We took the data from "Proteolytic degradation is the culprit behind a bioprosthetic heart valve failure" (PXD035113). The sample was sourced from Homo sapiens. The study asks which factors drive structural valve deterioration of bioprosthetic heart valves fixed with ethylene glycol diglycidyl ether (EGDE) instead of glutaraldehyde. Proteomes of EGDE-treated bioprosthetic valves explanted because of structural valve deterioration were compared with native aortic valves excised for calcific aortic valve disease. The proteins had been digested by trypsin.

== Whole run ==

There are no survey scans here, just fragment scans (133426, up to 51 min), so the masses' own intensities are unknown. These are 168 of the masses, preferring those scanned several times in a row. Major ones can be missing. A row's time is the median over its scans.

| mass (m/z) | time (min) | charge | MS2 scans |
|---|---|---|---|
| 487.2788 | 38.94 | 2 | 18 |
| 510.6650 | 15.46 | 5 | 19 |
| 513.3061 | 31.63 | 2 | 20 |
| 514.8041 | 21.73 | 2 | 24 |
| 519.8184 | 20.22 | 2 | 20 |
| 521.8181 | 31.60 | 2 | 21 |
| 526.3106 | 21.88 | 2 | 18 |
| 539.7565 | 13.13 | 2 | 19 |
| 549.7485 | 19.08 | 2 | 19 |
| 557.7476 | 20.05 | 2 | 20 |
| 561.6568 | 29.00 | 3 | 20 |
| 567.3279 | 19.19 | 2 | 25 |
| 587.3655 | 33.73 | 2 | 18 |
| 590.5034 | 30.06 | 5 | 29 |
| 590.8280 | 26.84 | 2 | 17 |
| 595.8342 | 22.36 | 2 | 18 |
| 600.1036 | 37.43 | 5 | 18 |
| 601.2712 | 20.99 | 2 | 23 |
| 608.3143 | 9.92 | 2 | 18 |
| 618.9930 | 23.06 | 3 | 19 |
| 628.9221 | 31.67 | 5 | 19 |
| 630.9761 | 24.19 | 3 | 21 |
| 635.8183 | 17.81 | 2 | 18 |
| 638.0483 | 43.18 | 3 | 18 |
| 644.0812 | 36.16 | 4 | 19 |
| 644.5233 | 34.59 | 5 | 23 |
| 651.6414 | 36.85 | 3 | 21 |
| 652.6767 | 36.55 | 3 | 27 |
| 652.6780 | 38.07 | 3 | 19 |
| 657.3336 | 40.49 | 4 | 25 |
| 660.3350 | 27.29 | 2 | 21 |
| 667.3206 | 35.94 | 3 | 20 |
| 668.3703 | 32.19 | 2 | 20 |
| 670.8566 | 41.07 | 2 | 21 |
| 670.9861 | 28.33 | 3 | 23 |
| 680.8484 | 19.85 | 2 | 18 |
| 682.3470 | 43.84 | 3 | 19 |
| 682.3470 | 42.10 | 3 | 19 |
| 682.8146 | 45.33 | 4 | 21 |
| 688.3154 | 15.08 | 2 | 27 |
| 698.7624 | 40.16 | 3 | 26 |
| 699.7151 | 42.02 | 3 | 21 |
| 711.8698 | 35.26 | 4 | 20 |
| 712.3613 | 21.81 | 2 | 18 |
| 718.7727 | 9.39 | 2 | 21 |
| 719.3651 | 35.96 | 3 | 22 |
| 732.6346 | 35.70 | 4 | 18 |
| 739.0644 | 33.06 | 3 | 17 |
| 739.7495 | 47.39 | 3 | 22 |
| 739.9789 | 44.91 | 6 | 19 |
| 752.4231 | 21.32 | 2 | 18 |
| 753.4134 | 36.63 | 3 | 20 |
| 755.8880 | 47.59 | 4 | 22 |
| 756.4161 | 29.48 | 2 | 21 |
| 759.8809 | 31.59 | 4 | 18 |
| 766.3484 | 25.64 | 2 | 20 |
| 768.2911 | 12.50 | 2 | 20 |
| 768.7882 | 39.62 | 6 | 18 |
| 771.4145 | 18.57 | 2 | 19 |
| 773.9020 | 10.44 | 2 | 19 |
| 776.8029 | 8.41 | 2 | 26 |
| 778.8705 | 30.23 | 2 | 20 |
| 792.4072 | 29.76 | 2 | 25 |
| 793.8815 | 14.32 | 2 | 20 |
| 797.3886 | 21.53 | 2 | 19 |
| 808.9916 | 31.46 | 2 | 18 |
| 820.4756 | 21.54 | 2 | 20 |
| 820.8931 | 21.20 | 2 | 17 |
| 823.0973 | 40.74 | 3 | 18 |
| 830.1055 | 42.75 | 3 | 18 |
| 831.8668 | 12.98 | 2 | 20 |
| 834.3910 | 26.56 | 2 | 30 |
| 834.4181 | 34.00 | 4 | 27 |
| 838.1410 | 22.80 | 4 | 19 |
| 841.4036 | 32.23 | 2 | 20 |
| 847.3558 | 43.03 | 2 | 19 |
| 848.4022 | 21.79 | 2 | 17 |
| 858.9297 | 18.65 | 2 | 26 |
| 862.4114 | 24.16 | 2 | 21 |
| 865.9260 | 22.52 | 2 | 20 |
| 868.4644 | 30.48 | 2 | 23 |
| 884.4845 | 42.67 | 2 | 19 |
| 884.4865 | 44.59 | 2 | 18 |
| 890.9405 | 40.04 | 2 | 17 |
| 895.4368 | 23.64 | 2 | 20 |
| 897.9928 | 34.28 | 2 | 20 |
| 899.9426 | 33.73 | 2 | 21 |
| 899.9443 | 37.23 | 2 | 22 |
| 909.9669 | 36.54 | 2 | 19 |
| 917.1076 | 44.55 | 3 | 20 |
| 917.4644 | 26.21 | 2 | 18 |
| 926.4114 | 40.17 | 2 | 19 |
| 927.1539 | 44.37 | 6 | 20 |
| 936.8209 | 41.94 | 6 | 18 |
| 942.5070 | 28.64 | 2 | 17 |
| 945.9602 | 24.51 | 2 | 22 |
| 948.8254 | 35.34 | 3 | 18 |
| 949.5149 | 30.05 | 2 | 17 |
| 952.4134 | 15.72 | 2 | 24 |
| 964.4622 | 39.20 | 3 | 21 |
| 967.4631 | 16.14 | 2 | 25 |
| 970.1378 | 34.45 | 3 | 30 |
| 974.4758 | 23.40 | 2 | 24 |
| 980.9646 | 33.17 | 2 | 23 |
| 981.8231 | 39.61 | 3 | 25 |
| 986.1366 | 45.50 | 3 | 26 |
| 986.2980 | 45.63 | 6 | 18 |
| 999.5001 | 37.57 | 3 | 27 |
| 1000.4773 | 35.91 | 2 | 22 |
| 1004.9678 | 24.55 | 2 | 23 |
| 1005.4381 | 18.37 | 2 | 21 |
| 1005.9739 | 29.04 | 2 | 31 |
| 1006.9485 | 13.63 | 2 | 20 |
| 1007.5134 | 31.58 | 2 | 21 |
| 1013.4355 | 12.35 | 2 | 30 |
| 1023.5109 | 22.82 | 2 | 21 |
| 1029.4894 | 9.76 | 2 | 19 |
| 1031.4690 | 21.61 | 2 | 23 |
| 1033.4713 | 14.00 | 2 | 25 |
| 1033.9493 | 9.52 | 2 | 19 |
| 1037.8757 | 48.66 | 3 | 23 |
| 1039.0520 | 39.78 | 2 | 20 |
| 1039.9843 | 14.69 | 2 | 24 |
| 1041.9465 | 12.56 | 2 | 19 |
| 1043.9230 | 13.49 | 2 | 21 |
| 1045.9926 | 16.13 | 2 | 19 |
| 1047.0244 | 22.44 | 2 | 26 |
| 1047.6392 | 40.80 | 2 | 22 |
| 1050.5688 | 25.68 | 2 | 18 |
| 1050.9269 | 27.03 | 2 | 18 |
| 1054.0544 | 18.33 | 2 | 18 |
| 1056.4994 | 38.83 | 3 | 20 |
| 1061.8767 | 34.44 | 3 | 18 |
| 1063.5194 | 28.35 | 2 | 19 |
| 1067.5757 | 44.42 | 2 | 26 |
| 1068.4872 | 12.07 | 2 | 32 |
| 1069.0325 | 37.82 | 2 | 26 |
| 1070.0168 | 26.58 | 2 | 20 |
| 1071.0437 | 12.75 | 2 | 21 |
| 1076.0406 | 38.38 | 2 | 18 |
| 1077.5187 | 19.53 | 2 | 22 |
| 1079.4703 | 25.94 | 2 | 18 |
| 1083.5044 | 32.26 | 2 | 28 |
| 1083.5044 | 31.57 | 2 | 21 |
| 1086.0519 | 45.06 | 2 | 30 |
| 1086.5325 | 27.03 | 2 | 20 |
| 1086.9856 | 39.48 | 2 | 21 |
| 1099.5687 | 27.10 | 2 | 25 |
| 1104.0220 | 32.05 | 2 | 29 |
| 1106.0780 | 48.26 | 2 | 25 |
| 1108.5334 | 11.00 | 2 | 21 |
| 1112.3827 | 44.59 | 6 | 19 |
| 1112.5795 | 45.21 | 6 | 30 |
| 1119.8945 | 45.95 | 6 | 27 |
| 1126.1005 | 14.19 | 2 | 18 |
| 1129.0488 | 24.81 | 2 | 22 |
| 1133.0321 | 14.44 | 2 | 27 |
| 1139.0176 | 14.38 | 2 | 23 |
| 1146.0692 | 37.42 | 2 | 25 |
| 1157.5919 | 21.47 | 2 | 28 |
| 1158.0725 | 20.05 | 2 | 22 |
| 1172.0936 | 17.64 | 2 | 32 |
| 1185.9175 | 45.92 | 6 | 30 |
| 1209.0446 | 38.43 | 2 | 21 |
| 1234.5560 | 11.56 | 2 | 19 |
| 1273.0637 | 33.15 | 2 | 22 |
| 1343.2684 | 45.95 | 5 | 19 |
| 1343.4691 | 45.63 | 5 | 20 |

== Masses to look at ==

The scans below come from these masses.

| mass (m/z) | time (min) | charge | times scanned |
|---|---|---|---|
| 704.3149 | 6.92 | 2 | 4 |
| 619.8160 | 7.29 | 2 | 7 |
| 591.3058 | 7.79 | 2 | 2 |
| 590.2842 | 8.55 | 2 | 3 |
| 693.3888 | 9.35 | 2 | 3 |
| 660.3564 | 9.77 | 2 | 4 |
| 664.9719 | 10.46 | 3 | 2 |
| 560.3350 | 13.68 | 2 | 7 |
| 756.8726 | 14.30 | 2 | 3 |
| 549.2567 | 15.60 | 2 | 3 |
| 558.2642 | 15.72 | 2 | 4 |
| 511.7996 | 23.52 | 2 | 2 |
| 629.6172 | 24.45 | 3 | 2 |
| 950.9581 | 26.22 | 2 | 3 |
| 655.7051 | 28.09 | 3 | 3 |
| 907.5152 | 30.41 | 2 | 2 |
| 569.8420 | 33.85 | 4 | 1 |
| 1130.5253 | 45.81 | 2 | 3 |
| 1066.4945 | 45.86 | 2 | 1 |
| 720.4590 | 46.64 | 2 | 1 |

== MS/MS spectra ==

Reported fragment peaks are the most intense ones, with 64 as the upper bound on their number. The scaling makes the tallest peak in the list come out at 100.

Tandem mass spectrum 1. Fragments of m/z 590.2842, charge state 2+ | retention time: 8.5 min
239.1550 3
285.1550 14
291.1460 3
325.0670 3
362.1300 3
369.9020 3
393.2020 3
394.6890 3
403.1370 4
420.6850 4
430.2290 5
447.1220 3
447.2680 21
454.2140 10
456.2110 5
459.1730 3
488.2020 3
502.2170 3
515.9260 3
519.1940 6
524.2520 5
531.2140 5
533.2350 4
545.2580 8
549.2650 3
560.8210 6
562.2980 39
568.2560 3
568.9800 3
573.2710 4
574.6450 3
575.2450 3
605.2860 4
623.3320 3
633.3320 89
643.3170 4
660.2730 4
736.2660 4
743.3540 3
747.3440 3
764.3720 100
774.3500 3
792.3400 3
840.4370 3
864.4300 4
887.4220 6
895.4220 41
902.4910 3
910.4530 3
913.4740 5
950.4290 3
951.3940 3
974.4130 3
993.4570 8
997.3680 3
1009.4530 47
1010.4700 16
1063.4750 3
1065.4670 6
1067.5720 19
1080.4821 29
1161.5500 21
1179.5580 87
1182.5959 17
Fragment assignments:
285.16 → b3
447.27 → y4
545.26 → y5-NH3
562.30 → y5
633.33 → y6
747.34 → y7-NH3
764.37 → y7
895.42 → y8
1009.45 → y9
1063.48 → y10-NH3
1080.48 → y10
1179.56 → precursor
Best hit: VANMMADSGKR (99%)

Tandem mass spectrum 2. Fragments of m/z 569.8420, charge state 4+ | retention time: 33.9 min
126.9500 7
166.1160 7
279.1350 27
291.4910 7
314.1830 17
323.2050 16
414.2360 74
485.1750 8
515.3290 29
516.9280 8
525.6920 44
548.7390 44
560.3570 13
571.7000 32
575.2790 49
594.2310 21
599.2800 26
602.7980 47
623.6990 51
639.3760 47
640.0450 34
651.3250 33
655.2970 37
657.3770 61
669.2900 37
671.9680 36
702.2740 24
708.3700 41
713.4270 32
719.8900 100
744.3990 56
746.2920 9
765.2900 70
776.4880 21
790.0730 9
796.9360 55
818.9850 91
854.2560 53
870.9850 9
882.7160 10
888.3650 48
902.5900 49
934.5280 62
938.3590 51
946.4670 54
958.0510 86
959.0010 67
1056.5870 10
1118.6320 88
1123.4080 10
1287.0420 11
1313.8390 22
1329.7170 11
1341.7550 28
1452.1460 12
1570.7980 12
Fragment assignments: none made
Best hit: none found

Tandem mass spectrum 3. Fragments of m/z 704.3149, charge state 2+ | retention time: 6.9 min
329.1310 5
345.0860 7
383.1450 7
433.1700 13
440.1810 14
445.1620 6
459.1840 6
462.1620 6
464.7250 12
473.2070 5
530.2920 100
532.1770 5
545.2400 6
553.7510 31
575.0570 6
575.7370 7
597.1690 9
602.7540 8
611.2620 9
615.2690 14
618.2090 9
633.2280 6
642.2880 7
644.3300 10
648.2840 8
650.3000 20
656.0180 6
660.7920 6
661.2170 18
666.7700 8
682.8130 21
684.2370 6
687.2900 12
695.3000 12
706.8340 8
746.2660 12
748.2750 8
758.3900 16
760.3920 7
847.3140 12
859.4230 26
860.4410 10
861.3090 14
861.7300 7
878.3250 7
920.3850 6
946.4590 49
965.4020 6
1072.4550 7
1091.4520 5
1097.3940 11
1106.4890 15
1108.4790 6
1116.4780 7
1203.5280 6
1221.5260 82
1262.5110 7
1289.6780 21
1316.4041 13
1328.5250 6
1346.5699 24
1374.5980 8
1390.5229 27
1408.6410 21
Fragment assignments:
462.16 → b4
464.73 → y9-H2O++
530.29 → y5
545.24 → y10-NH3++
553.75 → y10++
602.75 → y11-NH3++
611.26 → y11++
644.33 → y6
660.79 → y12++
695.30 → precursor-H2O++
746.27 → b7-H2O
758.39 → y7
859.42 → y8
861.31 → b8-NH3
878.33 → b8
946.46 → y9
1106.49 → y10
1203.53 → y11-H2O
1221.53 → y11
Best hit: SVDC[Carbamidomethyl]STNNPSQAK (99%)

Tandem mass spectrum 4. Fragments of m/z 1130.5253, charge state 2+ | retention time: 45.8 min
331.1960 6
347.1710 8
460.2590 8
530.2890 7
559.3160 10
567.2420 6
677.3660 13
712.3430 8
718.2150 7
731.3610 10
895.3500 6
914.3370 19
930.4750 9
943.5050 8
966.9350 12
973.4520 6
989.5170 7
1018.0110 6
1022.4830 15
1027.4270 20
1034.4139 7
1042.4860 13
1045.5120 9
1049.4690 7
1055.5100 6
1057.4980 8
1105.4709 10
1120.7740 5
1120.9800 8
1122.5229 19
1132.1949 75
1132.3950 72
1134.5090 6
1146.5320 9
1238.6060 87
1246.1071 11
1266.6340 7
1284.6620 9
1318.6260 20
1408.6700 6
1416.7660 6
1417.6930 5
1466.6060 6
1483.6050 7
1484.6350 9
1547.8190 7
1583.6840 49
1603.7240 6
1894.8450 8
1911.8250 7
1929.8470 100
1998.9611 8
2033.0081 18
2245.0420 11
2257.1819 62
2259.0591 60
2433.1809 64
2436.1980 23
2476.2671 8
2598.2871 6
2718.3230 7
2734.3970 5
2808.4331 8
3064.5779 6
Fragment assignments:
331.20 → y3
530.29 → y5
677.37 → y6
1034.41 → b10
1105.47 → b11
1466.61 → b14-H2O
1484.64 → b14
1583.68 → b15
1911.83 → b18-H2O
1929.85 → b18
Best hit: YYGGGYGSTQATFMVFQALAQ (75%); something unlisted (25%)

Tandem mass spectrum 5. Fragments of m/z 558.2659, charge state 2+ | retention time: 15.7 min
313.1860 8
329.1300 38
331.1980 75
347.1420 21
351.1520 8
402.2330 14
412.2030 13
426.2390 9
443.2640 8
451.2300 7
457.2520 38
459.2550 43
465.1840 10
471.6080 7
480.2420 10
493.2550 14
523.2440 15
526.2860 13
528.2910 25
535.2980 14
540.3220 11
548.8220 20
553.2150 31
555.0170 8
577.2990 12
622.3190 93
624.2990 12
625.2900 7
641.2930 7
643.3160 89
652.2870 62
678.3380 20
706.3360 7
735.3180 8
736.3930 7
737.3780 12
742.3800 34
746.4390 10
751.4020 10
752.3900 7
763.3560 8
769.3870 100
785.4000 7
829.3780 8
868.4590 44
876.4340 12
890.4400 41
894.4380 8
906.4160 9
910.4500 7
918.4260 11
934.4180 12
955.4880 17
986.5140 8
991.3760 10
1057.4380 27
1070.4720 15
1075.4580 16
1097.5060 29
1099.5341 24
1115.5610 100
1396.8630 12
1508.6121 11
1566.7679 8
Fragment assignments:
313.19 → y3-H2O
329.13 → b3-H2O
331.20 → y3
347.14 → b3
402.23 → y4
459.26 → y5
622.32 → y6
769.39 → y7
868.46 → y8
955.49 → y9
Best hit: C[Carbamidomethyl]SVFYGAPSK (99%)

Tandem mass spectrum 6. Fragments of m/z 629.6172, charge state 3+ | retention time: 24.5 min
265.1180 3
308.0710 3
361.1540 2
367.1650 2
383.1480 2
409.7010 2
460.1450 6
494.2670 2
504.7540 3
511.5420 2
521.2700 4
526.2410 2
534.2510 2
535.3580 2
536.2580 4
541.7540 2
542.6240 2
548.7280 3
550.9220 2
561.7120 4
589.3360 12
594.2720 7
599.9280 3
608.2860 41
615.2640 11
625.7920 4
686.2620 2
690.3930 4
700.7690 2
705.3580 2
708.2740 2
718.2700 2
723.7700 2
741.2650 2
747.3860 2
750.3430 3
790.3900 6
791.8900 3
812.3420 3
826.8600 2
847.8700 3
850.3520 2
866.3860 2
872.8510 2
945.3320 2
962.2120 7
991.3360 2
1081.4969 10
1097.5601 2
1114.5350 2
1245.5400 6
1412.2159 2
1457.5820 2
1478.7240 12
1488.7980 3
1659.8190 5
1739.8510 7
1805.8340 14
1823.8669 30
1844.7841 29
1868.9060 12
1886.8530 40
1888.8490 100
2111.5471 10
Fragment assignments:
308.07 → b2
535.36 → y4
608.29 → precursor-CH4SO+++
741.27 → b12-H2O++
790.39 → y13++
1478.72 → y12
Best hit: M[Oxidation]C[Carbamidomethyl]TAFHDNEETFLKK (45%); something unlisted (55%)

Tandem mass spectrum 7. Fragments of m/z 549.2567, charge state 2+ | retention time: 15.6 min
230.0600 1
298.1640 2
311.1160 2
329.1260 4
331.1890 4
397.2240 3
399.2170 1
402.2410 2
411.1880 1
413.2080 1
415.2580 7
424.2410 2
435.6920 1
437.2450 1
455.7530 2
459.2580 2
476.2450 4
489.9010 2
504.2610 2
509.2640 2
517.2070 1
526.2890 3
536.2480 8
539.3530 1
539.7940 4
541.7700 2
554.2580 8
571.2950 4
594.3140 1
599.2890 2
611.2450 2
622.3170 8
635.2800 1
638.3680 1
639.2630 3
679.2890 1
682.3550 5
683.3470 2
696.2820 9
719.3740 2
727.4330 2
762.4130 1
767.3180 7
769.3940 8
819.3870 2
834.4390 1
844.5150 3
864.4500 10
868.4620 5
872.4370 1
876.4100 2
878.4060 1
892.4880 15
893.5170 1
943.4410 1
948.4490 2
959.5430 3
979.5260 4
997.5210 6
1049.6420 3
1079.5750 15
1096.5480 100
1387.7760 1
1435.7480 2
Compared with scan 5, this peptide measures about 18.02 Da lighter. Recurring here: scan 5's y4, y5, y6, y7 and y8. Shifted by that mass: that scan's b3 to 329.13.
Fragment assignments:
230.06 → b2
311.12 → b3-H2O
329.13 → b3
402.24 → y4
459.26 → y5
622.32 → y6
639.26 → b5
696.28 → b6
767.32 → b7
769.39 → y7
868.46 → y8
Best hit: C[Carbamidomethyl]S[Dehydrated]VFYGAPSK (90%)

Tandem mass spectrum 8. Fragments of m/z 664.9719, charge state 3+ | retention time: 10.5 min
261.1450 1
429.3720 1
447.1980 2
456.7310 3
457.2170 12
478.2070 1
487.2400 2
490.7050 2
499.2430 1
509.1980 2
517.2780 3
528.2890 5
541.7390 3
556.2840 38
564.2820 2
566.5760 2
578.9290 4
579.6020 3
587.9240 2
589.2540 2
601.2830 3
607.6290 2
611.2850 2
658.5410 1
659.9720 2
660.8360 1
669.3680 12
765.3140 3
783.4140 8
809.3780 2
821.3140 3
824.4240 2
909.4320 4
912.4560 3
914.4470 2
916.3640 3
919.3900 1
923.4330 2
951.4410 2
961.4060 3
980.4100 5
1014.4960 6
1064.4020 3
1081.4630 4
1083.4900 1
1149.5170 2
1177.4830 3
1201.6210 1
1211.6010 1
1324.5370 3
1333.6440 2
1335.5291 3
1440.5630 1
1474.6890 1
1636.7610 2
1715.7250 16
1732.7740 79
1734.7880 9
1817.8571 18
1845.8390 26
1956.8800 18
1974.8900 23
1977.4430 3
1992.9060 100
Fragment assignments:
261.15 → y2
447.20 → y7++
456.73 → b8++
457.22 → b4
490.71 → y8++
528.29 → a5
556.28 → b5
669.37 → b6
765.31 → y6
783.41 → b7
809.38 → b14++
912.46 → b8
923.43 → b16++
980.41 → y8
1081.46 → y9
1083.49 → b10-NH3
1324.54 → y11
1715.73 → b15-NH3
1732.77 → b15
1817.86 → a16
1845.84 → b16
1992.91 → precursor
Best hit: RDGQVINETSQHHDDLE (99%)

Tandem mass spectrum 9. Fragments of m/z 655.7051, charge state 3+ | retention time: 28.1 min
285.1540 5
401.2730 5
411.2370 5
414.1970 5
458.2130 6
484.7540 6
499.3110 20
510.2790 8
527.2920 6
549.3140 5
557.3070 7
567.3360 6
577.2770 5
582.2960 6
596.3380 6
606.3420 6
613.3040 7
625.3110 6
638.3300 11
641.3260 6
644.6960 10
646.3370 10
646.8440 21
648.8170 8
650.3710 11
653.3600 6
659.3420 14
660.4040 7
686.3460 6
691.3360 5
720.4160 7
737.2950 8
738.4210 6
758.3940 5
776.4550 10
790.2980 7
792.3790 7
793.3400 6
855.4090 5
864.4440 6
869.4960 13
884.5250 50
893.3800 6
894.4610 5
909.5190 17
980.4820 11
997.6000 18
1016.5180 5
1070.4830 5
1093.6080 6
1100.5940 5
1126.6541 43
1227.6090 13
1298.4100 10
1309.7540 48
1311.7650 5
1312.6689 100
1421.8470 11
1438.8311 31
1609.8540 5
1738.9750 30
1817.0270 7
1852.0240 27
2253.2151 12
Fragment assignments:
285.15 → b3
414.20 → b4
499.31 → y9++
527.29 → b5
776.46 → y14++
869.50 → y16++
884.53 → y8
997.60 → y9
1126.65 → y10
1438.83 → y13
1852.02 → y17
Best hit: LNGEIQALELPQKAEALK (90%)

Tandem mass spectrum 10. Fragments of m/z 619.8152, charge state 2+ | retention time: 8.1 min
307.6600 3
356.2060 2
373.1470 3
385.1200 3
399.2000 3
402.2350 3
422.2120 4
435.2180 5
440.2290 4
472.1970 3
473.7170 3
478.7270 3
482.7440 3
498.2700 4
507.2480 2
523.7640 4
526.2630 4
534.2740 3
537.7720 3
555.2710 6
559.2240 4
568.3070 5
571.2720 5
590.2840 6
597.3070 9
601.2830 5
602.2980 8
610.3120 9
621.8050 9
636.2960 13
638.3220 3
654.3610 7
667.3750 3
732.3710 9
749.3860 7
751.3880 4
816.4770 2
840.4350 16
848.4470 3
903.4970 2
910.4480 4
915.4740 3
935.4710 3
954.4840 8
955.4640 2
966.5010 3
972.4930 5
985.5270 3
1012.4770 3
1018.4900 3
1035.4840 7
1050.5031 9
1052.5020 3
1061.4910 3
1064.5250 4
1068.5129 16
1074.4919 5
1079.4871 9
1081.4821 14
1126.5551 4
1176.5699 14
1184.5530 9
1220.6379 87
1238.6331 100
Fragment assignments:
399.20 → b3
440.23 → y3
523.76 → b9-H2O++
654.36 → y5
840.44 → y7
954.48 → y8
1050.50 → y9-H2O
1064.53 → b9
1068.51 → y9
1238.63 → precursor
Best hit: [Carbamidomethyl]-LNNGEITQHR (40%); something unlisted (60%)

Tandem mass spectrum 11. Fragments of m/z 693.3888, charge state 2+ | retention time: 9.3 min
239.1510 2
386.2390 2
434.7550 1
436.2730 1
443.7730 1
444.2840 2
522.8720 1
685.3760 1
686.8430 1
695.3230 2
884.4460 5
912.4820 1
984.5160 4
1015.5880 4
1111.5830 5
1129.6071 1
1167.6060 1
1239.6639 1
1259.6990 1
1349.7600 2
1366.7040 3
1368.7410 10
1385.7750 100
Fragment assignments:
386.24 → y3-NH3
443.77 → y7++
884.45 → b8
1015.59 → y8
1111.58 → b10
1239.66 → b11
1385.78 → precursor
Best hit: ALADEREVVQKK (90%)

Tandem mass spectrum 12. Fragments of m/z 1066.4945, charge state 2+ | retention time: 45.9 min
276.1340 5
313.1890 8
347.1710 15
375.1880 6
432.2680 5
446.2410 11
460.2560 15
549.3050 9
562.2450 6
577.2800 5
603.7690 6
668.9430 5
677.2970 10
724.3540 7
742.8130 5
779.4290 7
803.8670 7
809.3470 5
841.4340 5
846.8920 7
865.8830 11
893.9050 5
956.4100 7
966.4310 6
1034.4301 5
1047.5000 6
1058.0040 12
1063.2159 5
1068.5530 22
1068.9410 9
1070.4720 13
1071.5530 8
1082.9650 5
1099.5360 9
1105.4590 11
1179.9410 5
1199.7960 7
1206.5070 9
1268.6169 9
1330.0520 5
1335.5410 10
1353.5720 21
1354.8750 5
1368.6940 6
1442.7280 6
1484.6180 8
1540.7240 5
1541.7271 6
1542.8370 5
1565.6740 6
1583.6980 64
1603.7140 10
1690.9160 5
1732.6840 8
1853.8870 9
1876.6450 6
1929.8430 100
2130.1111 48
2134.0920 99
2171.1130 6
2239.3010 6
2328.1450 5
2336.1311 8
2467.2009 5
Fragment assignments:
313.19 → internal-QAL
347.17 → internal-FQA
446.24 → internal-VFQA
460.26 → internal-FQAL
549.31 → y5
1034.43 → b10
1105.46 → b11
1206.51 → b12
1353.57 → b13
1484.62 → b14
1565.67 → b15-H2O
1583.70 → b15
1929.84 → b18
Best hit: YYGGGYGSTQATFMVFQALA (90%)

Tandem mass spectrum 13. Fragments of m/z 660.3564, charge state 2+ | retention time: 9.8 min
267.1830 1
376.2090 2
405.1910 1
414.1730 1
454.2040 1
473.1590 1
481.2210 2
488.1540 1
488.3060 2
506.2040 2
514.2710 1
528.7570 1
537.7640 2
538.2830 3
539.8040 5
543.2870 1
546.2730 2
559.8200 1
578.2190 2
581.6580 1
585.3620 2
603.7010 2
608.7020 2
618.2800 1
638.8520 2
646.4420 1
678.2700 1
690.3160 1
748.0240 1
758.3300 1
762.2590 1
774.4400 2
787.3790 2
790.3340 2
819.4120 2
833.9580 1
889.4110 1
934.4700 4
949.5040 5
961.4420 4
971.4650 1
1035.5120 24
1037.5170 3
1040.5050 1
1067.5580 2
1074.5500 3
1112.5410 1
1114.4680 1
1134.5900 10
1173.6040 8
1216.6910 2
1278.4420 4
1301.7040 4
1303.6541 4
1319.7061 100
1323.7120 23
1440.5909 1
Fragment assignments:
267.18 → b2-H2O
481.22 → b8++
488.31 → y4
528.76 → b9-H2O++
537.76 → b9++
546.27 → b4
774.44 → y7
934.47 → y8
961.44 → b8
1035.51 → y9
1134.59 → y10
1173.60 → b10
1319.71 → precursor
Best hit: K[Carbamidomethyl]VTC[Carbamidomethyl]TNAELVK (50%); [Carbamidomethyl]-KVTC[Carbamidomethyl]TNAELVK (40%)
Localization is not certain.

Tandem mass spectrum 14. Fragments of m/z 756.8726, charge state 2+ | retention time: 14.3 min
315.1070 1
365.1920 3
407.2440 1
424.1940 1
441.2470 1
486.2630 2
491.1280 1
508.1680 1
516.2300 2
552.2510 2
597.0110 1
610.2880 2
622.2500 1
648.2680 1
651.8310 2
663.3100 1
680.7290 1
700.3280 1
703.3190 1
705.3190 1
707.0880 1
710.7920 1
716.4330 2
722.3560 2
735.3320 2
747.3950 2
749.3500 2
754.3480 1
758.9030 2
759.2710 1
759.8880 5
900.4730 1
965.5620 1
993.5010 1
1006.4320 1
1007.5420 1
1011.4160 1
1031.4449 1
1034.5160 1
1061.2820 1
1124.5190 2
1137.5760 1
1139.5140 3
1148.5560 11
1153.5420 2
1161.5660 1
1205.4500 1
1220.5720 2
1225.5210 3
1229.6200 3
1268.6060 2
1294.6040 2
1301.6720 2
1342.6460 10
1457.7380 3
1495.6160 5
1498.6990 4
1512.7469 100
Fragment assignments:
365.19 → b3
610.29 → b11++
663.31 → y11-NH3++
700.33 → y12++
705.32 → y6-NH3
722.36 → y6
1148.56 → y10
1342.65 → y11
1512.75 → precursor
Best hit: LGH[Carbamidomethyl]PDTLNQGEFK (35%); something unlisted (65%)

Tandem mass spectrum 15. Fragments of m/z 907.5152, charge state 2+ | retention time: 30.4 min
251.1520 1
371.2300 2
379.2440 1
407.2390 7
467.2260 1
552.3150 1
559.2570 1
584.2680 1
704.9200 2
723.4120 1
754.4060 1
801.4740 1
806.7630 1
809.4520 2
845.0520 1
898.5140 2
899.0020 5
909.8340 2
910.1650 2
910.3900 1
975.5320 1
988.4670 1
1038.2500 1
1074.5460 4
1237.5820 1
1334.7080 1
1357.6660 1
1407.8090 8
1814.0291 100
Fragment assignments:
251.15 → b2
379.24 → a4
407.24 → b4
898.51 → precursor-H2O++
899.00 → precursor-NH3++
1407.81 → y13
1814.03 → precursor
Best hit: HLGVPLSVGVQLQDVPR (30%); something unlisted (70%)

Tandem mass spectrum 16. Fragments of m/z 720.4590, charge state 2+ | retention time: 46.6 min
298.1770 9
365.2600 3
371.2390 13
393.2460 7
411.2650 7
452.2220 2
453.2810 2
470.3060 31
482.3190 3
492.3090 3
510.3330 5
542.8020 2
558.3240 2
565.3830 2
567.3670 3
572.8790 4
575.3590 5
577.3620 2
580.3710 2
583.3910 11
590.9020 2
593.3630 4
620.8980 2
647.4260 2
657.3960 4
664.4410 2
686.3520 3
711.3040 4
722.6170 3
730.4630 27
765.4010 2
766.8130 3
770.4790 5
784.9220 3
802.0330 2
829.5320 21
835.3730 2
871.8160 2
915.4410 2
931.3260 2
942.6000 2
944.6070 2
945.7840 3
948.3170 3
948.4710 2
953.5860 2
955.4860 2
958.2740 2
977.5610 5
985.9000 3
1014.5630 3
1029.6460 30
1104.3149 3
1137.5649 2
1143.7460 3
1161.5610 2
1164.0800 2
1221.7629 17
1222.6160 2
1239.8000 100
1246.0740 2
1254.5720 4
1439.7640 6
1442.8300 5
Fragment assignments:
298.18 → b3
371.24 → y3
393.25 → b4-H2O
411.27 → b4
453.28 → y4-NH3
470.31 → y4
510.33 → internal-PISLV
583.39 → y5
593.36 → b6-H2O
657.40 → internal-PISLVF
730.46 → y6
829.53 → y7
942.60 → y8
1029.65 → y9
1221.76 → y11-H2O
1239.80 → y11
Best hit: SLPISLVFLVPVR (90%)

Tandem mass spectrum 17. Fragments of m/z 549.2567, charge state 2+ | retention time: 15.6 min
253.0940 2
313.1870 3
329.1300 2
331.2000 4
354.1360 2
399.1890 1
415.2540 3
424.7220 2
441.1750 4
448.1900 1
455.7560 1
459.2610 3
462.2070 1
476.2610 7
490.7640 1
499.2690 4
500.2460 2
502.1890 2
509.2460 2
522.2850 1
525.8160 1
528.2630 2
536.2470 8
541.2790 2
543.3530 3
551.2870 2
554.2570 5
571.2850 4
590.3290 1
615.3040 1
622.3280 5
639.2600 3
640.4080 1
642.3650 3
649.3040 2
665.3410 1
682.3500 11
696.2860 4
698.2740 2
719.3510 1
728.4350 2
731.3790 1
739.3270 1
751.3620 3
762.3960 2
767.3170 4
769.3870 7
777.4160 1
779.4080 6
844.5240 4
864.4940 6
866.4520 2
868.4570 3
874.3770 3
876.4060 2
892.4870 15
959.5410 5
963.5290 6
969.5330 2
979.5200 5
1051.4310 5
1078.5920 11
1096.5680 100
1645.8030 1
Fragment assignments:
313.19 → y3-H2O
329.13 → b3
331.20 → y3
459.26 → y5
622.33 → y6
639.26 → b5
696.29 → b6
739.33 → a7
767.32 → b7
769.39 → y7
868.46 → y8
Best hit: C[Carbamidomethyl]S[Dehydrated]VFYGAPSK (40%); something unlisted (60%)

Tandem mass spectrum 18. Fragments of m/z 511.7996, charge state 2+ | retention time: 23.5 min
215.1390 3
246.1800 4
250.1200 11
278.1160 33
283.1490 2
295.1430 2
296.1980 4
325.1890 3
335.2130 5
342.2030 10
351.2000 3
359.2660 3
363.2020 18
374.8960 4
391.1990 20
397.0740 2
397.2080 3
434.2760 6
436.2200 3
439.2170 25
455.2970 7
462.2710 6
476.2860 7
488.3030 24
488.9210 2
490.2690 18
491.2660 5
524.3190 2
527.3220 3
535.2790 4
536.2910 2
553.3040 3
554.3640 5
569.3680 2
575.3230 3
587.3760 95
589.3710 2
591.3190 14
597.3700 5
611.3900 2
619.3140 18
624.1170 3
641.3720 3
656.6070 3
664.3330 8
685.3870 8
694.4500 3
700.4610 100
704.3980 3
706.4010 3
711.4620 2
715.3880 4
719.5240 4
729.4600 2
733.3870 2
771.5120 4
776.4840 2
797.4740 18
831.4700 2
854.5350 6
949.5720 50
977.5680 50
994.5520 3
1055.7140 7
Fragment assignments: none made
Best hit: unknown

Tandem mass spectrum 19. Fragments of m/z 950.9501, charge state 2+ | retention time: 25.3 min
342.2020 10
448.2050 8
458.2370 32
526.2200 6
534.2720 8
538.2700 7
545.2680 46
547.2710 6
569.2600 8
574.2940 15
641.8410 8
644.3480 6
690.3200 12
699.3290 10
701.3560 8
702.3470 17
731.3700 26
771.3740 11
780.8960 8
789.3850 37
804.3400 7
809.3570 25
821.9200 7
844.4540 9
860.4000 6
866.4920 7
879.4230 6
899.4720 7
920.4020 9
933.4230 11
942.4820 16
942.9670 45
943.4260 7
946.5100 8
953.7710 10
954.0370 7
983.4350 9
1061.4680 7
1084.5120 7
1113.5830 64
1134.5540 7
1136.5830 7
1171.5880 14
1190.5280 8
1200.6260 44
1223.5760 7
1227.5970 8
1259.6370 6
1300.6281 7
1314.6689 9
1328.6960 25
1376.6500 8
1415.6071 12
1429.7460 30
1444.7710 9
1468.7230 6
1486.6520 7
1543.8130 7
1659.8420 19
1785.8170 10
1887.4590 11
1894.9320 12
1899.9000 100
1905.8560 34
Fragment assignments: none made
Best hit: no peptide assigned

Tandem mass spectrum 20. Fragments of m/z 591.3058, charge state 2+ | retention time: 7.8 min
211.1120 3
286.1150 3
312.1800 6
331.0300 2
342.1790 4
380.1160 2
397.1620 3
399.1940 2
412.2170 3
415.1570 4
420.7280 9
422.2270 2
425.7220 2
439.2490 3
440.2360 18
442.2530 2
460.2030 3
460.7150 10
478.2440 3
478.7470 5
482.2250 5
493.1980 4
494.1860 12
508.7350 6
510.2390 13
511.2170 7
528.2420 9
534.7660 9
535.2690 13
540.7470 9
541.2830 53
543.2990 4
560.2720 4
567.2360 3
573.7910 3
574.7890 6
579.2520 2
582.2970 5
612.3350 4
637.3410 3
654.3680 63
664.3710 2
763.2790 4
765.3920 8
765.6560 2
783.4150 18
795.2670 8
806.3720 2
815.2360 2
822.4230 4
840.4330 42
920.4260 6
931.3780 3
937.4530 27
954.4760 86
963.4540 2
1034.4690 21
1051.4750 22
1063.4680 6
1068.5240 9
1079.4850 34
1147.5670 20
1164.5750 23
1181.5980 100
Fragment assignments:
286.12 → internal-NNG
312.18 → y2
342.18 → b3
399.19 → b4
415.16 → internal-NNGE
420.73 → y7++
422.23 → y3-H2O
440.24 → y3
510.24 → b5-H2O
511.22 → b5-NH3
528.24 → b5
534.77 → y9++
541.28 → y4
582.30 → precursor-H2O++
637.34 → y5-NH3
654.37 → y5
765.39 → y6-H2O
783.42 → y6
822.42 → y7-H2O
840.43 → y7
937.45 → y8-NH3
954.48 → y8
1051.48 → y9-NH3
1068.52 → y9
1181.60 → precursor
Best hit: LNNGEITQHR (99%)

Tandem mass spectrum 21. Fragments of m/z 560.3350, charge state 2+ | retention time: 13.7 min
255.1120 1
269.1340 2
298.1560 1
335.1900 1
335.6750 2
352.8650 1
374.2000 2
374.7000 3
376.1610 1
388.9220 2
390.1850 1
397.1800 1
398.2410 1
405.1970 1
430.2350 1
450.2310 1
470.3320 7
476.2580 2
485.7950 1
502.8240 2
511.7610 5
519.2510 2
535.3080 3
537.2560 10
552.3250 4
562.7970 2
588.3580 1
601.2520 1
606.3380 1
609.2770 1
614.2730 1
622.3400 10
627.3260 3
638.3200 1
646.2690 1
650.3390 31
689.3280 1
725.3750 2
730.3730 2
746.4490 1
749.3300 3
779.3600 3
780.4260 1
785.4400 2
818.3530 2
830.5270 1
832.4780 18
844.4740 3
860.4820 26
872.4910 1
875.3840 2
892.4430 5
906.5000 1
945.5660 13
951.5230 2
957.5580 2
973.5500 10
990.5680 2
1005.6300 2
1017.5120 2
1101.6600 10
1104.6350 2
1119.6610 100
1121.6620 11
Fragment assignments:
255.11 → b2-NH3
269.13 → b4++
374.20 → b6++
470.33 → y4
502.82 → y8++
519.25 → b4-H2O
537.26 → b4
622.34 → a5
650.34 → b5
730.37 → b6-NH3
832.48 → a7
860.48 → b7
945.57 → a8
973.55 → b8
1119.66 → precursor
Best hit: DRQHLPLIK (99%)

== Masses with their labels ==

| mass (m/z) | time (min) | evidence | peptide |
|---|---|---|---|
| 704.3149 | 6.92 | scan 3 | SVDC[Carbamidomethyl]STNNPSQAK |
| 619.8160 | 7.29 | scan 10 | [Carbamidomethyl]-LNNGEITQHR (only a guess) |
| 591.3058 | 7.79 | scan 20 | LNNGEITQHR |
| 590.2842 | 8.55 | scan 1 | VANMMADSGKR |
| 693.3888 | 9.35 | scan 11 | ALADEREVVQKK |
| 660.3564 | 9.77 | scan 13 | K[Carbamidomethyl]VTC[Carbamidomethyl]TNAELVK (site uncertain) |
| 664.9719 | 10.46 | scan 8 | RDGQVINETSQHHDDLE |
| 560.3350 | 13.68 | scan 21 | DRQHLPLIK |
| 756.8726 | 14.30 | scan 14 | LGH[Carbamidomethyl]PDTLNQGEFK (only a guess) |
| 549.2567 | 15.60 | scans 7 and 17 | C[Carbamidomethyl]S[Dehydrated]VFYGAPSK |
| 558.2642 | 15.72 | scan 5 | C[Carbamidomethyl]SVFYGAPSK |
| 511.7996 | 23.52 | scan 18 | unlabelled |
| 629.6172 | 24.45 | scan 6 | M[Oxidation]C[Carbamidomethyl]TAFHDNEETFLKK (only a guess) |
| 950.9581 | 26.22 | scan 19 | unlabelled |
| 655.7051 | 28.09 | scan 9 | LNGEIQALELPQKAEALK |
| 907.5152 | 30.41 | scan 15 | HLGVPLSVGVQLQDVPR (only a guess) |
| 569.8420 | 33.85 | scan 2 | unlabelled |
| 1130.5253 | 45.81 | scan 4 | YYGGGYGSTQATFMVFQALAQ (uncertain) |
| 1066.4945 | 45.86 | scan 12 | YYGGGYGSTQATFMVFQALA |
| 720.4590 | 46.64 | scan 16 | SLPISLVFLVPVR |